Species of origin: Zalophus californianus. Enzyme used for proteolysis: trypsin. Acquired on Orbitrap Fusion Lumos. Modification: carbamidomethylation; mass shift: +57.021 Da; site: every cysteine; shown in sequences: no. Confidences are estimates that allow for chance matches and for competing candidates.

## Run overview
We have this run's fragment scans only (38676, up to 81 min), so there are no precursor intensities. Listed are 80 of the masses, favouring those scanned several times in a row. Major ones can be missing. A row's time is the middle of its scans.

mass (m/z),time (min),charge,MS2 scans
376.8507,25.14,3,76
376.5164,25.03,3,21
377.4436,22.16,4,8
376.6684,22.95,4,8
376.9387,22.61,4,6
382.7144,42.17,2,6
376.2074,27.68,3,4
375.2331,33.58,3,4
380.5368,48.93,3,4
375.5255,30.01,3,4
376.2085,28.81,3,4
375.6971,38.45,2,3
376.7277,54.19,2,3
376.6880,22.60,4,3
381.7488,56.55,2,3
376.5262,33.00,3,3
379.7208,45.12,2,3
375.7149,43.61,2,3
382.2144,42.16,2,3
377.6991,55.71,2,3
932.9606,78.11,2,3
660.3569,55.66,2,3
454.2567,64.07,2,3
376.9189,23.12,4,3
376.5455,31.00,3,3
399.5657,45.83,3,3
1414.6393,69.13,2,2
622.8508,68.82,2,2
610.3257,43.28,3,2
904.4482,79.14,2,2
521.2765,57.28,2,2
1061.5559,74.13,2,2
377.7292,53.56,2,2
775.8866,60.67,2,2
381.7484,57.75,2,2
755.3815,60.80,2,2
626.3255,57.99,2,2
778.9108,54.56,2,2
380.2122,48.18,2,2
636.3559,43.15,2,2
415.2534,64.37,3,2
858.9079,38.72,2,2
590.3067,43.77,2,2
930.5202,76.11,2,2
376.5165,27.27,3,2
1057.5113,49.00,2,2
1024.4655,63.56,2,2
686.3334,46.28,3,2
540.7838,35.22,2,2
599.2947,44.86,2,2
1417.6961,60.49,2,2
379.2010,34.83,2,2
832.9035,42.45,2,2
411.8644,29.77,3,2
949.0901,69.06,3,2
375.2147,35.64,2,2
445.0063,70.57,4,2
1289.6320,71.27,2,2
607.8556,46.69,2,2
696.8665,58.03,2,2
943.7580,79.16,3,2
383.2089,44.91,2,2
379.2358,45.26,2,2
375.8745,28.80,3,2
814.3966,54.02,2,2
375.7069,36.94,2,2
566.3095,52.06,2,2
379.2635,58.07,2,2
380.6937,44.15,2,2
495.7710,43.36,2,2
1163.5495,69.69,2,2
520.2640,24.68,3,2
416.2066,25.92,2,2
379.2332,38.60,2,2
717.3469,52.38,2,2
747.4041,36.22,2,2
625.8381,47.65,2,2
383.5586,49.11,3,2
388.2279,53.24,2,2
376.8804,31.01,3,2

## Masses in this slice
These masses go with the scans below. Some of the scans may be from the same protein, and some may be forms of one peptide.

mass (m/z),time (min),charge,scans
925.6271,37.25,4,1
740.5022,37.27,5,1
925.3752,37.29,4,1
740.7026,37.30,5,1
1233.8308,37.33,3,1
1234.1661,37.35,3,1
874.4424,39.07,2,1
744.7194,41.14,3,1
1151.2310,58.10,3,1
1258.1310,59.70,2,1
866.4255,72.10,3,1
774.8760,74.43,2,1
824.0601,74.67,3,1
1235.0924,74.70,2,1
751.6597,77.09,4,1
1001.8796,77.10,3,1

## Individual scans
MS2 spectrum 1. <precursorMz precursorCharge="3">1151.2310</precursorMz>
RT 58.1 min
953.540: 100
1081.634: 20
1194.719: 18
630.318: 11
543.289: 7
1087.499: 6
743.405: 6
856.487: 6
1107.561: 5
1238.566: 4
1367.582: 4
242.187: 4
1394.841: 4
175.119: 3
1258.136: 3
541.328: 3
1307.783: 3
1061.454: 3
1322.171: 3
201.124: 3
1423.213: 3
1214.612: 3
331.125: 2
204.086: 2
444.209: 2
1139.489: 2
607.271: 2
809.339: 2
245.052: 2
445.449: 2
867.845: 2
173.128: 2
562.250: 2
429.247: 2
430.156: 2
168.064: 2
Ion assignments:
175.119 y1 +R
543.289 y5
630.318 y6 +S
743.405 y7 +I
856.487 y8 +L
953.540 y9 +P
1081.634 y10 +K
541.328 y10(2+)
1194.719 y11 +L
1307.783 y12 +I
1394.841 y13 +S
1107.561 y21(2+)
1214.612 y23(2+) +DV
1258.136 y24(2+) +S
1322.171 y25(2+) +K
1423.213 y27(2+) +SD
201.124 b2 +IS
444.209 b4 +EN
607.271 b5 +Y
809.339 b7 +SD
1139.489 b10 +KSD
1238.566 b11 +V
1367.582 b12 +E
173.128 a2
242.187 LK internal
331.125 SEN internal
430.156 ENAD internal
Best candidate: ISENYSDKSDVENADESSSSILKPLISPAAER (0.99)

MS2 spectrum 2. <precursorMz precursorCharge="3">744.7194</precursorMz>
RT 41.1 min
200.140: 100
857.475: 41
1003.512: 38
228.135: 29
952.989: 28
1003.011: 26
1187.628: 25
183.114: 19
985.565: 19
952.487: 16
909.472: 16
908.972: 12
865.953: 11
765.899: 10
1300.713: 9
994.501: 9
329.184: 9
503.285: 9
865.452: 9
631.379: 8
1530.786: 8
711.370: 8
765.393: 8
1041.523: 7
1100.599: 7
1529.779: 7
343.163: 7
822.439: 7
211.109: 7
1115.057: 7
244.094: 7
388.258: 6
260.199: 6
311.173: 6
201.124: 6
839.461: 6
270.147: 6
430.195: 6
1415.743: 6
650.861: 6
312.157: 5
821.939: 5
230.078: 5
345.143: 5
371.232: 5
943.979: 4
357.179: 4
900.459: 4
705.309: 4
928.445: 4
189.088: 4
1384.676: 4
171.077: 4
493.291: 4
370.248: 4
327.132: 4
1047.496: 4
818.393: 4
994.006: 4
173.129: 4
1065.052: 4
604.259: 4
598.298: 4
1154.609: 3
Ion assignments:
260.199 y2 +LK
388.258 y3 +Q
503.285 y4 +D
631.379 y5 +K
857.475 y7 +PE
985.565 y8 +K
493.291 y8(2+)
1100.599 y9 +D
1187.628 y10 +S
1300.713 y11 +I
650.861 y11(2+)
1415.743 y12 +D
1529.779 y13 +N
765.393 y13(2+)
821.939 y14(2+) +L
865.452 y15(2+) +S
908.972 y16(2+) +S
952.487 y17(2+) +S
1003.011 y18(2+) +T
228.135 b2 +NL
329.184 b3 +T
370.248 y3-H2O
371.232 y3-NH3
839.461 y7-H2O
900.459 y16-NH3(2+)
943.979 y17-NH3(2+)
994.006 y18-H2O(2+)
994.501 y18-NH3(2+)
211.109 b2-NH3
311.173 b3-H2O
312.157 b3-NH3
200.140 a2
171.077 TS-H2O internal
173.129 SL-CO internal
183.114 SL-H2O internal
189.088 TS internal
201.124 SL internal
230.078 ND internal
244.094 DQ internal
343.163 LND internal
357.179 DQL internal
430.195 SLND internal
711.370 PEKDQL internal
765.899 y13(2+) M+1
822.439 y14(2+) M+1
865.953 y15(2+) M+1
909.472 y16(2+) M+1
952.989 y17(2+) M+1
1003.512 y18(2+) M+1
1530.786 y13 M+1
Best candidate: NLTSSSLNDISDKPEKDQLK (0.99)

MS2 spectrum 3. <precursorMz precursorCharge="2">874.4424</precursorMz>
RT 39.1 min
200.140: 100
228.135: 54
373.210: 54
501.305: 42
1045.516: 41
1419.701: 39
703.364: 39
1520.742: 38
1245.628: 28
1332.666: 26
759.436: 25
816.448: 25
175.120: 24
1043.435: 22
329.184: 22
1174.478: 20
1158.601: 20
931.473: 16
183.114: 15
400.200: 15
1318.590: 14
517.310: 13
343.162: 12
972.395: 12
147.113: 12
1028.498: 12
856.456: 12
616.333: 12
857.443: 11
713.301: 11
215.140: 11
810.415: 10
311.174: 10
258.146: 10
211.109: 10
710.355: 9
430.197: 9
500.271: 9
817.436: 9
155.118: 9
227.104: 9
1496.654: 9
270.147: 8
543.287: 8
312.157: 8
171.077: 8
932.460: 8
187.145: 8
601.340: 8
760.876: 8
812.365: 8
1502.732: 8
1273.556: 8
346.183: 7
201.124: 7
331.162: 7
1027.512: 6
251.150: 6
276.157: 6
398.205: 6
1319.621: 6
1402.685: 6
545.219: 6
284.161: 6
Relative to scan 2, this peptide measures about 484.27 Da lighter. The peaks in common include scan 2's b2 and b3. Shifted by that mass: that scan's y5 to 147.113 (y1 here), y7 to 373.210 (y3 here), y8 to 501.305 (y4 here), y9 to 616.333 (y5 here), y11 to 816.448 (y7 here).
Ion assignments:
147.113 y1 +K
276.157 y2 +E
373.210 y3 +P
501.305 y4 +K
616.333 y5 +D
816.448 y7 +IS
931.473 y8 +D
1158.601 y10 +LN
1245.628 y11 +S
1332.666 y12 +S
1419.701 y13 +S
710.355 y13(2+)
1520.742 y14 +T
760.876 y14(2+)
228.135 b2 +NL
329.184 b3 +T
703.364 b7
1045.516 b10 +NDI
258.146 y2-H2O
1402.685 y13-NH3
1502.732 y14-H2O
211.109 b2-NH3
311.174 b3-H2O
312.157 b3-NH3
398.205 b4-H2O
1027.512 b10-H2O
1028.498 b10-NH3
200.140 a2
183.114 SL-H2O internal
187.145 LT-CO internal
201.124 SL internal
215.140 LT internal
227.104 PE internal
331.162 SDK internal
343.162 LND internal
430.197 SLND internal
Best candidate: NLTSSSLNDISDKPEK (0.99)

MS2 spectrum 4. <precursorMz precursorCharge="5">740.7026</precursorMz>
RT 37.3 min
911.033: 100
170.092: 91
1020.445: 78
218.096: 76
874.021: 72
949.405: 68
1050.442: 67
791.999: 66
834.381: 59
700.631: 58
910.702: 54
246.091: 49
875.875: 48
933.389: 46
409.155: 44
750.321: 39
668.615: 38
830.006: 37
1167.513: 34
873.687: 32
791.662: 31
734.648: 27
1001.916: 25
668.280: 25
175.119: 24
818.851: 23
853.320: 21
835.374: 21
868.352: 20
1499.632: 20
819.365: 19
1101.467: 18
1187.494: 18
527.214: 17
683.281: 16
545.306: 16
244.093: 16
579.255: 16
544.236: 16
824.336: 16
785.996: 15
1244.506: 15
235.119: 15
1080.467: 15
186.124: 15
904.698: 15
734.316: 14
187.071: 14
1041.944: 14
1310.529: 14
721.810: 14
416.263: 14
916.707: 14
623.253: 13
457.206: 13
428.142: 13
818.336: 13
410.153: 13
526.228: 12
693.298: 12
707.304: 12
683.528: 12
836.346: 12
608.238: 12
Ion assignments:
175.119 y1 +R
416.263 y3 +LQ
545.306 y4 +E
834.381 y6 +CE
949.405 y7 +D
1020.445 y8 +A
579.255 y9(2+) +H
693.298 y13(2+)
721.810 y14(2+) +G
1499.632 y15 +G
750.321 y15(2+)
818.851 y16(2+) +H
875.875 y18(2+) +GG
933.389 y19(2+) +D
1001.916 y20(2+) +H
668.280 y20(3+)
1050.442 y21(2+) +P
700.631 y21(3+)
734.316 y22(3+) +T
791.662 y24(3+) +GD
1244.506 y25(2+) +N(deam)
830.006 y25(3+)
873.687 y26(3+) +M
246.091 b2 +NM
409.155 b3 +Y
853.320 b8
218.096 a2
187.071 GE internal
235.119 PH internal
244.093 EN internal
668.615 y20(3+) M+1
734.648 y22(3+) M+1
791.999 y24(3+) M+1
874.021 y26(3+) M+1
Best candidate: NMYSGGENVQMN(deam)GDTPHDGGHGGGGGGHADCEELQR with an M+1 precursor (0.90)

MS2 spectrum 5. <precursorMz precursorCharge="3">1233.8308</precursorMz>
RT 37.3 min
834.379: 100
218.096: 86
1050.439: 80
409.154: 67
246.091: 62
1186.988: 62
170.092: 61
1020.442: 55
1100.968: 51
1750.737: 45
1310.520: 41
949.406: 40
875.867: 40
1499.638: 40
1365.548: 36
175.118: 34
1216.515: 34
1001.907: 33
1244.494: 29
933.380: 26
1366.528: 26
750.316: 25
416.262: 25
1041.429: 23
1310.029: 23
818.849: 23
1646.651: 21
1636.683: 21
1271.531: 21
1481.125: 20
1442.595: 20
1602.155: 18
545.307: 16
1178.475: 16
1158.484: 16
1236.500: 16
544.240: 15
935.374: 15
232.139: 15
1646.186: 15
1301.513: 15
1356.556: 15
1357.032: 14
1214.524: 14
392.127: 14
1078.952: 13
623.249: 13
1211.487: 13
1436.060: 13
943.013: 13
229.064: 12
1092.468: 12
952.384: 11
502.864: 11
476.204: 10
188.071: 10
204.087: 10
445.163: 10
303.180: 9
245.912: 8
Ion assignments:
175.118 y1 +R
303.180 y2 +Q
416.262 y3 +L
545.307 y4 +E
834.379 y6 +CE
949.406 y7 +D
1020.442 y8 +A
1214.524 y10 +GH
1271.531 y11 +G
1442.595 y14 +GGG
1499.638 y15 +G
750.316 y15(2+)
1636.683 y16 +H
818.849 y16(2+)
1750.737 y18 +GG
875.867 y18(2+)
933.380 y19(2+) +D
1001.907 y20(2+) +H
1050.439 y21(2+) +P
1100.968 y22(2+) +T
1158.484 y23(2+) +D
1186.988 y24(2+) +G
1244.494 y25(2+) +N(deam)
1310.029 y26(2+) +M
1602.155 y32(2+)
246.091 b2 +NM
409.154 b3 +Y
952.384 b9
1211.487 b11 +QM
1041.429 y21-H2O(2+)
1092.468 y22-NH3(2+)
1178.475 y24-NH3(2+)
1301.513 y26-NH3(2+)
1365.548 y27-NH3(2+)
229.064 b2-NH3
392.127 b3-NH3
935.374 b9-NH3
1366.528 b13-NH3
218.096 a2
1310.520 y26(2+) M+1
Best candidate: NMYSGGENVQMN(deam)GDTPHDGGHGGGGGGHADCEELQR with an M+1 precursor (0.90)

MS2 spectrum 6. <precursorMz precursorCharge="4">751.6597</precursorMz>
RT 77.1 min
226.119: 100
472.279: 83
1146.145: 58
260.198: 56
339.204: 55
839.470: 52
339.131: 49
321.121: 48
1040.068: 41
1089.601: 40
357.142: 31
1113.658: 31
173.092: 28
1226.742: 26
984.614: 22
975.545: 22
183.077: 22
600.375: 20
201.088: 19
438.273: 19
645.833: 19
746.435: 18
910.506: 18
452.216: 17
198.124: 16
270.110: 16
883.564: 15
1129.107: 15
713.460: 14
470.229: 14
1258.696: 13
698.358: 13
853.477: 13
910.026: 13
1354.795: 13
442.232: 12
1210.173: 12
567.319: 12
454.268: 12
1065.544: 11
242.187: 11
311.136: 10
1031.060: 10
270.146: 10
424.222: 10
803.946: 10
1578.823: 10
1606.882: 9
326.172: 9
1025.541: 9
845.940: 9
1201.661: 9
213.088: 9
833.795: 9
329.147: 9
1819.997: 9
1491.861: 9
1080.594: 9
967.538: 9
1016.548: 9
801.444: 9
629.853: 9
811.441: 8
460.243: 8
Ion assignments:
260.198 y2 +LK
472.279 y4 +PD
600.375 y5 +K
713.460 y6 +L
883.564 y8 +GL
984.614 y9 +T
1113.658 y10 +E
1226.742 y11 +I
1354.795 y12 +Q
1491.861 y13 +H
746.435 y13(2+)
1606.882 y14 +D
803.946 y14(2+)
853.477 y15(2+) +V
910.026 y16(2+) +I
975.545 y17(2+) +M
1040.068 y18(2+) +E
1089.601 y19(2+) +V
1146.145 y20(2+) +L
1210.173 y21(2+) +Q
1258.696 y22(2+) +P
839.470 y22(3+)
201.088 b2 +EA
242.187 y2-H2O
454.268 y4-H2O
1031.060 y18-H2O(2+)
1080.594 y19-H2O(2+)
1201.661 y21-NH3(2+)
183.077 b2-H2O
270.110 b3-H2O
357.142 b4-H2O
470.229 b5-H2O
173.092 a2
198.124 PQ-CO internal
213.088 PD internal
226.119 PQ internal
326.172 PDL internal
339.204 LPQ internal
438.273 PQLV internal
567.319 PQLVE internal
698.358 PQLVEM internal
Best candidate: EASSLPQLVEMIVDHQIETGLLKPDLK (0.99)

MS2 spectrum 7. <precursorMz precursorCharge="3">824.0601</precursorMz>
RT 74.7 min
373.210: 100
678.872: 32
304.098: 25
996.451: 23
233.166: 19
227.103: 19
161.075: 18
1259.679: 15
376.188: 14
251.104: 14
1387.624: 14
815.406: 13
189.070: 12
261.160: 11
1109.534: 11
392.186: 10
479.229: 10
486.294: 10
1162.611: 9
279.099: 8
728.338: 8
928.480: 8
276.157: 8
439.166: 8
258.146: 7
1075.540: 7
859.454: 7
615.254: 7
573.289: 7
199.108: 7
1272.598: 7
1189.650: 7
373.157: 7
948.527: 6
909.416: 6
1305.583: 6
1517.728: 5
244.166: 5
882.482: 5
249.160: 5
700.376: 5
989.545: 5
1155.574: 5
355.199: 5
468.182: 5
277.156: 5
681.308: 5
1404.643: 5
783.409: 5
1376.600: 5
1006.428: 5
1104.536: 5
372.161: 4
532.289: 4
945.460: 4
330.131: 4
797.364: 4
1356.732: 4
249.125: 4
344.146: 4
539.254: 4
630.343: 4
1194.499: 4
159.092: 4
Ion assignments:
276.157 y2 +EK
373.210 y3 +P
486.294 y4 +I
700.376 y6 +DV
815.406 y7 +D
928.480 y8 +L
1162.611 y10 +SF
945.460 y16(2+)
189.070 b2 +GM
304.098 b3 +D
1194.499 b10
258.146 y2-H2O
355.199 y3-H2O
573.289 y10-NH3(2+)
1376.600 b12-H2O
161.075 a2
330.131 DDV internal
344.146 LDD internal
376.188 FLD internal
392.186 DYL internal
468.182 SQHD internal
539.254 DYLF internal
Best candidate: GMDYLFSQHDLSFLDDVIPEK with an M+1 precursor (0.90)

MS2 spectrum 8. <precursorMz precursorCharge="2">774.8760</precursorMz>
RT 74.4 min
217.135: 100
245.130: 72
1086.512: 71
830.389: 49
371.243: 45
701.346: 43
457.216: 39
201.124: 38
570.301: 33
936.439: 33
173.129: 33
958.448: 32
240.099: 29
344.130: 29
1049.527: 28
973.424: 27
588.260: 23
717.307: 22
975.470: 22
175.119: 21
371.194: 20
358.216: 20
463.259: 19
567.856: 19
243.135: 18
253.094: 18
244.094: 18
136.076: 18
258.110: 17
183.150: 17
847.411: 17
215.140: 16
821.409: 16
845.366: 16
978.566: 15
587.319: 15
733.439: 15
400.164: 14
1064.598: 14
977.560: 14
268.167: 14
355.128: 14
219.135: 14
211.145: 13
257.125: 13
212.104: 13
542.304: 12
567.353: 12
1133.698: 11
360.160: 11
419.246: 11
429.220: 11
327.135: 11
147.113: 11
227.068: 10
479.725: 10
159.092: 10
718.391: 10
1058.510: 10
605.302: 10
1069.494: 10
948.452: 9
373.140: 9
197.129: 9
Ion assignments:
219.135 y2 +LS
463.259 y4 +PF
211.145 b2 +IP
457.216 b4 +MD
570.301 b5 +I
701.346 b6 +M
830.389 b7 +E
958.448 b8 +Q
1086.512 b9 +Q
201.124 y2-H2O
1069.494 b9-NH3
183.150 a2
429.220 a4
542.304 a5
1058.510 a9
344.130 PMD internal
358.216 PFL internal
360.160 MDI internal
588.260 PMDIM internal
Best candidate: IPMDIMEQQPFLS (0.99)

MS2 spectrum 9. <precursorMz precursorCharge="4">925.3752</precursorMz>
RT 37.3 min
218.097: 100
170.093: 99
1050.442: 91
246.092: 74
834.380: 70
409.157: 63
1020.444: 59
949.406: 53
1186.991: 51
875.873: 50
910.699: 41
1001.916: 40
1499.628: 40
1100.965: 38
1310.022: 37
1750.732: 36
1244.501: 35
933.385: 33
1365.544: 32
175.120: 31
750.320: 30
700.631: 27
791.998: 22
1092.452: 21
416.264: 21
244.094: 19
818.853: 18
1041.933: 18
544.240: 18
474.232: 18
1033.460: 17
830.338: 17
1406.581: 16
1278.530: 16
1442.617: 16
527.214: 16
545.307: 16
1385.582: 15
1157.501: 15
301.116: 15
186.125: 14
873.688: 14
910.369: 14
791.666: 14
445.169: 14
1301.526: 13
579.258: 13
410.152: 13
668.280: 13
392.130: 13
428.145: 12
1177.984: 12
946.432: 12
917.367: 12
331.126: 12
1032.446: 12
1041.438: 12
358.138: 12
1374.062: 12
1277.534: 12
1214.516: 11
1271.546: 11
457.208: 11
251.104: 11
Ion assignments:
175.120 y1 +R
416.264 y3 +LQ
545.307 y4 +E
834.380 y6 +CE
949.406 y7 +D
1020.444 y8 +A
1157.501 y9 +H
579.258 y9(2+)
1214.516 y10 +G
1271.546 y11 +G
1385.582 y13 +GG
1442.617 y14 +G
1499.628 y15 +G
750.320 y15(2+)
818.853 y16(2+) +H
1750.732 y18 +GG
875.873 y18(2+)
933.385 y19(2+) +D
1001.916 y20(2+) +H
668.280 y20(3+)
1050.442 y21(2+) +P
700.631 y21(3+)
1100.965 y22(2+) +T
1186.991 y24(2+) +GD
791.666 y24(3+)
1244.501 y25(2+) +N(deam)
1310.022 y26(2+) +M
873.688 y26(3+)
1374.062 y27(2+) +Q
246.092 b2 +NM
409.157 b3 +Y
917.367 b17(2+)
1041.438 y21-H2O(2+)
1041.933 y21-NH3(2+)
1092.452 y22-NH3(2+)
1177.984 y24-H2O(2+)
1301.526 y26-NH3(2+)
392.130 b3-NH3
218.097 a2
244.094 EN internal
251.104 YS internal
301.116 GEN internal
331.126 SGGE internal
358.138 GGEN internal
791.998 y24(3+) M+1
Best candidate: NMYSGGENVQMN(deam)GDTPHDGGHGGGGGGHADCEELQR (0.98)

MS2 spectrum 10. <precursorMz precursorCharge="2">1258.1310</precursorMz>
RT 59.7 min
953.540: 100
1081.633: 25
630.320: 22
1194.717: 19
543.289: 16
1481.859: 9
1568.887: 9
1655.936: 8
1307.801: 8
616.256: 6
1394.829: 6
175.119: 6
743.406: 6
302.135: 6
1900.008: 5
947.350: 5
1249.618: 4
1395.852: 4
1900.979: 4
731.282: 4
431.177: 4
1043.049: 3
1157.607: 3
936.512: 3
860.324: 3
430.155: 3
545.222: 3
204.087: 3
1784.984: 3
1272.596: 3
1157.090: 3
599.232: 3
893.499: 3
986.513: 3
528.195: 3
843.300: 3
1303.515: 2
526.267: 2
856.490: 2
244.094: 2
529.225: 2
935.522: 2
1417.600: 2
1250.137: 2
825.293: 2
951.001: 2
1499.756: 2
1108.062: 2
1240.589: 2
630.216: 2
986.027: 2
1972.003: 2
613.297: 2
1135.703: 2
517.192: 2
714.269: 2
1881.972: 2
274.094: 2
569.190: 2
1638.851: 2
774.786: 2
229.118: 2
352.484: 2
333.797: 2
Compared with scan 1, the neutral mass is about 936.42 Da lighter. The peaks in common include that scan's y6, y7, y8, y9, y10, y11, y12 and y13. Shifted by that mass: that scan's b11 to 302.135 (b3 here).
Ion assignments:
175.119 y1 +R
543.289 y5
630.320 y6 +S
743.406 y7 +I
856.490 y8 +L
953.540 y9 +P
1081.633 y10 +K
1194.717 y11 +L
1307.801 y12 +I
1394.829 y13 +S
1481.859 y14 +S
1568.887 y15 +S
1655.936 y16 +S
1784.984 y17 +E
1900.008 y18 +D
986.027 y19(2+) +A
1043.049 y20(2+) +N
1157.090 y22(2+) +VE
302.135 b3 +SDV
431.177 b4 +E
545.222 b5 +N
616.256 b6 +A
731.282 b7 +D
860.324 b8 +E
947.350 b9 +S
526.267 y5-NH3
613.297 y6-NH3
935.522 y9-H2O
936.512 y9-NH3
1881.972 y18-H2O
528.195 b5-NH3
599.232 b6-NH3
714.269 b7-NH3
843.300 b8-NH3
1303.515 b13-H2O
1417.600 b14-NH3
1249.618 precursor-NH3(2+)
229.118 VE internal
244.094 EN internal
430.155 ENAD internal
Best candidate: SDVENADESSSSILKPLISPAAER (0.99)

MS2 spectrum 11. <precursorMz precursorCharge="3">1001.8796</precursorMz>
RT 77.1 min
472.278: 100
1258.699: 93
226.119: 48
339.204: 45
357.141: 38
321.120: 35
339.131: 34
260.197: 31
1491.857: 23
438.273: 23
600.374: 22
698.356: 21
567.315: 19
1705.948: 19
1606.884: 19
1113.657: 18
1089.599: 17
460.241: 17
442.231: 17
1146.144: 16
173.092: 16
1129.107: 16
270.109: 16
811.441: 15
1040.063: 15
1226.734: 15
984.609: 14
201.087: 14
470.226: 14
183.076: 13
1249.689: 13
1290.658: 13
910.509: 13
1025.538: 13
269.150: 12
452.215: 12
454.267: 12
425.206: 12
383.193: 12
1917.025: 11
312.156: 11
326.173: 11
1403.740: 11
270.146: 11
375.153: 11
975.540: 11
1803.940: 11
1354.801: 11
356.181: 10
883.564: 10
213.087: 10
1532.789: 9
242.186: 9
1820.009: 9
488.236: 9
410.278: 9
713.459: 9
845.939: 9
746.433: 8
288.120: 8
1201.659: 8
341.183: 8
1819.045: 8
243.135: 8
The same neutral mass as scan 6, in a different charge state and at about the same time. The peaks in common include that scan's y13, y13(2+), y14, y17(2+), y18(2+), y19(2+), y20(2+) and y22(2+).
Ion assignments:
260.197 y2 +LK
472.278 y4 +PD
600.374 y5 +K
713.459 y6 +L
883.564 y8 +GL
984.609 y9 +T
1113.657 y10 +E
1226.734 y11 +I
1354.801 y12 +Q
1491.857 y13 +H
746.433 y13(2+)
1606.884 y14 +D
1705.948 y15 +V
1819.045 y16 +I
975.540 y17(2+) +M
1040.063 y18(2+) +E
1089.599 y19(2+) +V
1146.144 y20(2+) +L
1258.699 y22(2+) +PQ
201.087 b2 +EA
288.120 b3 +S
375.153 b4 +S
488.236 b5 +L
242.186 y2-H2O
454.267 y4-H2O
1201.659 y21-NH3(2+)
1249.689 y22-H2O(2+)
183.076 b2-H2O
270.109 b3-H2O
357.141 b4-H2O
470.226 b5-H2O
173.092 a2
460.241 a5
213.087 PD internal
226.119 PQ internal
243.135 IE internal
326.173 PDL internal
339.204 LPQ internal
341.183 KPD internal
438.273 PQLV internal
567.315 PQLVE internal
698.356 PQLVEM internal
Best candidate: EASSLPQLVEMIVDHQIETGLLKPDLK (0.99)

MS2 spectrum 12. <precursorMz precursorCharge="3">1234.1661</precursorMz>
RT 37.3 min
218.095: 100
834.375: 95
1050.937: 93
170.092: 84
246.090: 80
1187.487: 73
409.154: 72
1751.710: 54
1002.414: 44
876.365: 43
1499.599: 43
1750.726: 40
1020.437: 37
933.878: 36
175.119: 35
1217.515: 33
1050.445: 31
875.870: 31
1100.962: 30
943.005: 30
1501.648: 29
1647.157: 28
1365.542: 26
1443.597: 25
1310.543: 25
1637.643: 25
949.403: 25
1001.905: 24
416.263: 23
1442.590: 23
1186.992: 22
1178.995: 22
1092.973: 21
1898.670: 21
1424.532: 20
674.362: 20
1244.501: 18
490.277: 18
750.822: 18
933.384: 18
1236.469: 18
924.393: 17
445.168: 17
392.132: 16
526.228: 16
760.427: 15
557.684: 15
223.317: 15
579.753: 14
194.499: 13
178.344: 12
Ion assignments:
175.119 y1 +R
416.263 y3 +LQ
834.375 y6 +CEE
949.403 y7 +D
1020.437 y8 +A
1442.590 y14
1750.726 y18
875.870 y18(2+)
933.384 y19(2+) +D
1001.905 y20(2+) +H
1050.445 y21(2+) +P
1100.962 y22(2+) +T
1186.992 y24(2+) +GD
1244.501 y25(2+) +N(deam)
246.090 b2 +NM
409.154 b3 +Y
1310.543 y12-H2O
392.132 b3-NH3
1424.532 b30-NH3(2+)
218.095 a2
876.365 y18(2+) M+1
933.878 y19(2+) M+1
1002.414 y20(2+) M+1
1050.937 y21(2+) M+1
1187.487 y24(2+) M+1
1443.597 y14 M+1
Best candidate: NMYSGGENVQMN(deam)GDTPHDGGHGGGGGGHADCEELQR with an M+2 precursor (0.90)

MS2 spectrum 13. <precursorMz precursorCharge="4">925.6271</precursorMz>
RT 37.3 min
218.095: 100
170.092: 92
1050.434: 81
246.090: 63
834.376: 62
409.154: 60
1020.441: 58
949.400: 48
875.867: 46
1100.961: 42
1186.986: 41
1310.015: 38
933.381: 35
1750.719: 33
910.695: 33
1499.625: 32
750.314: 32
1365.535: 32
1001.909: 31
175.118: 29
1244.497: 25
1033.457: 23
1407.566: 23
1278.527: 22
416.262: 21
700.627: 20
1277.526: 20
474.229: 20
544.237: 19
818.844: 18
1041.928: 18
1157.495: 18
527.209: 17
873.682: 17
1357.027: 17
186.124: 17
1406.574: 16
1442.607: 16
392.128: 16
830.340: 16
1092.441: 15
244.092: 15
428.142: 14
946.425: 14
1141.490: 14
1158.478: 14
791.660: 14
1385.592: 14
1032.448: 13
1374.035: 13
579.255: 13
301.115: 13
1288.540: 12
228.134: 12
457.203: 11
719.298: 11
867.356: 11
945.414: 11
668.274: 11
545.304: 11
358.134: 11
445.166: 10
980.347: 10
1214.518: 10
Ion assignments:
175.118 y1 +R
416.262 y3 +LQ
545.304 y4 +E
834.376 y6 +CE
949.400 y7 +D
1020.441 y8 +A
1157.495 y9 +H
579.255 y9(2+)
1214.518 y10 +G
1385.592 y13 +GGG
1442.607 y14 +G
1499.625 y15 +G
750.314 y15(2+)
818.844 y16(2+) +H
1750.719 y18 +GG
875.867 y18(2+)
933.381 y19(2+) +D
1001.909 y20(2+) +H
668.274 y20(3+)
1050.434 y21(2+) +P
700.627 y21(3+)
1100.961 y22(2+) +T
1158.478 y23(2+) +D
1186.986 y24(2+) +G
791.660 y24(3+)
1244.497 y25(2+) +N(deam)
1310.015 y26(2+) +M
873.682 y26(3+)
1374.035 y27(2+) +Q
246.090 b2 +NM
409.154 b3 +Y
867.356 y18-NH3(2+)
1041.928 y21-NH3(2+)
1092.441 y22-NH3(2+)
392.128 b3-NH3
218.095 a2
228.134 VQ internal
244.092 EN internal
301.115 GEN internal
358.134 GGEN internal
Best candidate: NMYSGGENVQMN(deam)GDTPHDGGHGGGGGGHADCEELQR with an M+1 precursor (0.90)

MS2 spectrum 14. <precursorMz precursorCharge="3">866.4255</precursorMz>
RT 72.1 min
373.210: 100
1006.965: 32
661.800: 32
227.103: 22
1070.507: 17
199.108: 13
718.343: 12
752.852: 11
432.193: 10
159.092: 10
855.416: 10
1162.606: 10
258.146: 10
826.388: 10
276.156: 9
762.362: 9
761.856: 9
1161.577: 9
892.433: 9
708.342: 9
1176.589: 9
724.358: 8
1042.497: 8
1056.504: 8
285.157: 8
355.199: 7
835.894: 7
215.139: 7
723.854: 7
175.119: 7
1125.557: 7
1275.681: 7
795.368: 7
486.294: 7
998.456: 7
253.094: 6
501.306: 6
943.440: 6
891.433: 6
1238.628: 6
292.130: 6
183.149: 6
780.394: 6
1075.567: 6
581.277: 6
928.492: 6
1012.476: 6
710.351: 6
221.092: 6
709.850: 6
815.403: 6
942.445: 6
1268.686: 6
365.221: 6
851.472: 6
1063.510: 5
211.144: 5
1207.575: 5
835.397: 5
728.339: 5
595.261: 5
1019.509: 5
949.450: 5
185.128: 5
Ion assignments:
276.156 y2 +EK
373.210 y3 +P
486.294 y4 +I
928.492 y8
1075.567 y9 +F
1162.606 y10 +S
1275.681 y11 +L
432.193 b4
595.261 b5 +Y
708.342 b6 +L
855.416 b7 +F
942.445 b8 +S
1070.507 b9 +Q
1207.575 b10 +H
661.800 b11(2+) +D
718.343 b12(2+) +L
761.856 b13(2+) +S
835.397 b14(2+) +F
949.450 b16(2+) +LD
1006.965 b17(2+) +D
1056.504 b18(2+) +V
1161.577 b20(2+) +IP
258.146 y2-H2O
355.199 y3-H2O
752.852 b13-H2O(2+)
826.388 b14-H2O(2+)
998.456 b17-NH3(2+)
183.149 IP-CO internal
199.108 PE-CO internal
211.144 IP internal
227.103 PE internal
253.094 HD internal
762.362 b13(2+) M+1
835.894 b14(2+) M+1
Best candidate: KGMDYLFSQHDLSFLDDVIPEK (0.99)

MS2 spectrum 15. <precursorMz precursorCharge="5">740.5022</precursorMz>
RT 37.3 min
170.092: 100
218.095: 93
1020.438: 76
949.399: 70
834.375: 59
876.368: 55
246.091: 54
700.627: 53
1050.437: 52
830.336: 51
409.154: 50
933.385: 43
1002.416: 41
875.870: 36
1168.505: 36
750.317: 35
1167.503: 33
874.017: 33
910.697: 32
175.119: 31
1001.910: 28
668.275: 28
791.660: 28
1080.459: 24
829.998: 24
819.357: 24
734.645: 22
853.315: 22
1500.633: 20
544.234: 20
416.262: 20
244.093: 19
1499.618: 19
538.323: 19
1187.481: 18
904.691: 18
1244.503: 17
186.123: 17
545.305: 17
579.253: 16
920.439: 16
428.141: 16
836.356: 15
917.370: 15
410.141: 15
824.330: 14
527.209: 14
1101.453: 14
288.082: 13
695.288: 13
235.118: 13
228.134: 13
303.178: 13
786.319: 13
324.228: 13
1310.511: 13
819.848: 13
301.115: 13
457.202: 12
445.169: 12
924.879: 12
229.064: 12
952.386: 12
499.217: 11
The same neutral mass as scan 9, at another charge and at about the same time. Recurring here: scan 9's y18(2+), y19(2+), y20(2+), y20(3+), y21(2+), y21(3+), y24(3+) and y25(2+).
Ion assignments:
175.119 y1 +R
303.178 y2 +Q
416.262 y3 +L
545.305 y4 +E
834.375 y6 +CE
949.399 y7 +D
1020.438 y8 +A
579.253 y9(2+) +H
1499.618 y15
750.317 y15(2+)
875.870 y18(2+) +GGH
933.385 y19(2+) +D
1001.910 y20(2+) +H
668.275 y20(3+)
1050.437 y21(2+) +P
700.627 y21(3+)
791.660 y24(3+) +GDT
1244.503 y25(2+) +N(deam)
829.998 y25(3+)
246.091 b2 +NM
409.154 b3 +Y
853.315 b8
952.386 b9 +V
917.370 b17(2+)
924.879 y19-NH3(2+)
229.064 b2-NH3
218.095 a2
228.134 VQ internal
235.118 PH internal
244.093 EN internal
288.082 N(deam)GD internal
301.115 GEN internal
830.336 y25(3+) M+1
876.368 y18(2+) M+1
1002.416 y20(2+) M+1
1500.633 y15 M+1
Best candidate: NMYSGGENVQMN(deam)GDTPHDGGHGGGGGGHADCEELQR (0.90)

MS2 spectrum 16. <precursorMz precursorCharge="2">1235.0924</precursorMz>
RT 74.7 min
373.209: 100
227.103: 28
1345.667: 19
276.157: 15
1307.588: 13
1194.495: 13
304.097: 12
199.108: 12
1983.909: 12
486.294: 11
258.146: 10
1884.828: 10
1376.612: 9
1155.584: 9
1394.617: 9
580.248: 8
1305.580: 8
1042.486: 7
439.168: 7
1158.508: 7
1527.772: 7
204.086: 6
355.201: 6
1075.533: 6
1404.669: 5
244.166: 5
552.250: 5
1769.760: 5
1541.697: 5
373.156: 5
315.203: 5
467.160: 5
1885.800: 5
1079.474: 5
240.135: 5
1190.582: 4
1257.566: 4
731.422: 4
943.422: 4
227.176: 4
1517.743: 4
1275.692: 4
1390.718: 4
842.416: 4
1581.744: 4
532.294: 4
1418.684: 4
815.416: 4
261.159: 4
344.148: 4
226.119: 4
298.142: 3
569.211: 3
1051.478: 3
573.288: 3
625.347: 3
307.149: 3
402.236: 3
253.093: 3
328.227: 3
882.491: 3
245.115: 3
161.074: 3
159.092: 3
Relative to scan 14, the neutral mass is about 128.08 Da lighter. Recurring here: scan 14's y2, y3, y4 and y11. Moved by the same mass: that scan's b6 to 580.248 (b5 here), b10 to 1079.474 (b9 here).
Ion assignments:
276.157 y2 +EK
373.209 y3 +P
486.294 y4 +I
815.416 y7 +DDV
1275.692 y11
1390.718 y12 +D
1527.772 y13 +H
304.097 b3 +GMD
467.160 b4 +Y
580.248 b5 +L
1079.474 b9
1194.495 b10 +D
1307.588 b11 +L
1394.617 b12 +S
1541.697 b13 +F
1769.760 b15 +LD
1884.828 b16 +D
1983.909 b17 +V
258.146 y2-H2O
355.201 y3-H2O
573.288 y10-NH3(2+)
1376.612 b12-H2O
161.074 a2
439.168 a4
552.250 a5
1051.478 a9
199.108 PE-CO internal
227.103 PE internal
253.093 HD internal
261.159 LF internal
344.148 LDD internal
Best candidate: GMDYLFSQHDLSFLDDVIPEK (0.99)

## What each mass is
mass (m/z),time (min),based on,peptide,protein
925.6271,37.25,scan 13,NMYSGGENVQMN(deam)GDTPHDGGHGGGGGGHADCEELQR with an M+1 precursor,SLC4A4
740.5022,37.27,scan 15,NMYSGGENVQMN(deam)GDTPHDGGHGGGGGGHADCEELQR,SLC4A4
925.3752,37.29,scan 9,NMYSGGENVQMN(deam)GDTPHDGGHGGGGGGHADCEELQR,SLC4A4
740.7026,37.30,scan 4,NMYSGGENVQMN(deam)GDTPHDGGHGGGGGGHADCEELQR with an M+1 precursor,SLC4A4
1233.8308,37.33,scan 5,NMYSGGENVQMN(deam)GDTPHDGGHGGGGGGHADCEELQR with an M+1 precursor,SLC4A4
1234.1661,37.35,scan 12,NMYSGGENVQMN(deam)GDTPHDGGHGGGGGGHADCEELQR with an M+2 precursor,SLC4A4
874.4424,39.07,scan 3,NLTSSSLNDISDKPEK,SLC4A4
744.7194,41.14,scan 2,NLTSSSLNDISDKPEKDQLK,SLC4A4
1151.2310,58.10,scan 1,ISENYSDKSDVENADESSSSILKPLISPAAER,SLC4A4
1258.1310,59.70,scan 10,SDVENADESSSSILKPLISPAAER,SLC4A4
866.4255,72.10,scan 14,KGMDYLFSQHDLSFLDDVIPEK,SLC4A4
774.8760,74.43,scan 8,IPMDIMEQQPFLS,SLC4A4
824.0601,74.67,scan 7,GMDYLFSQHDLSFLDDVIPEK with an M+1 precursor,SLC4A4
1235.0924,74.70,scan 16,GMDYLFSQHDLSFLDDVIPEK,SLC4A4
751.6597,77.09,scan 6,EASSLPQLVEMIVDHQIETGLLKPDLK,SLC4A4
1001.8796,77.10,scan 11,EASSLPQLVEMIVDHQIETGLLKPDLK,SLC4A4

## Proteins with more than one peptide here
- Scans 1, 2, 3, 4, 5, 6, 7, 8, 9, 10, 11, 12, 13, 14, 15 and 16: 9 peptides of Anion exchange protein (SLC4A4, A0A6J2DI07). These scans cover residues 91-122, 206-232, 283-302, 436-471, 1021-1042 and 1080-1092 of its 1112 residues.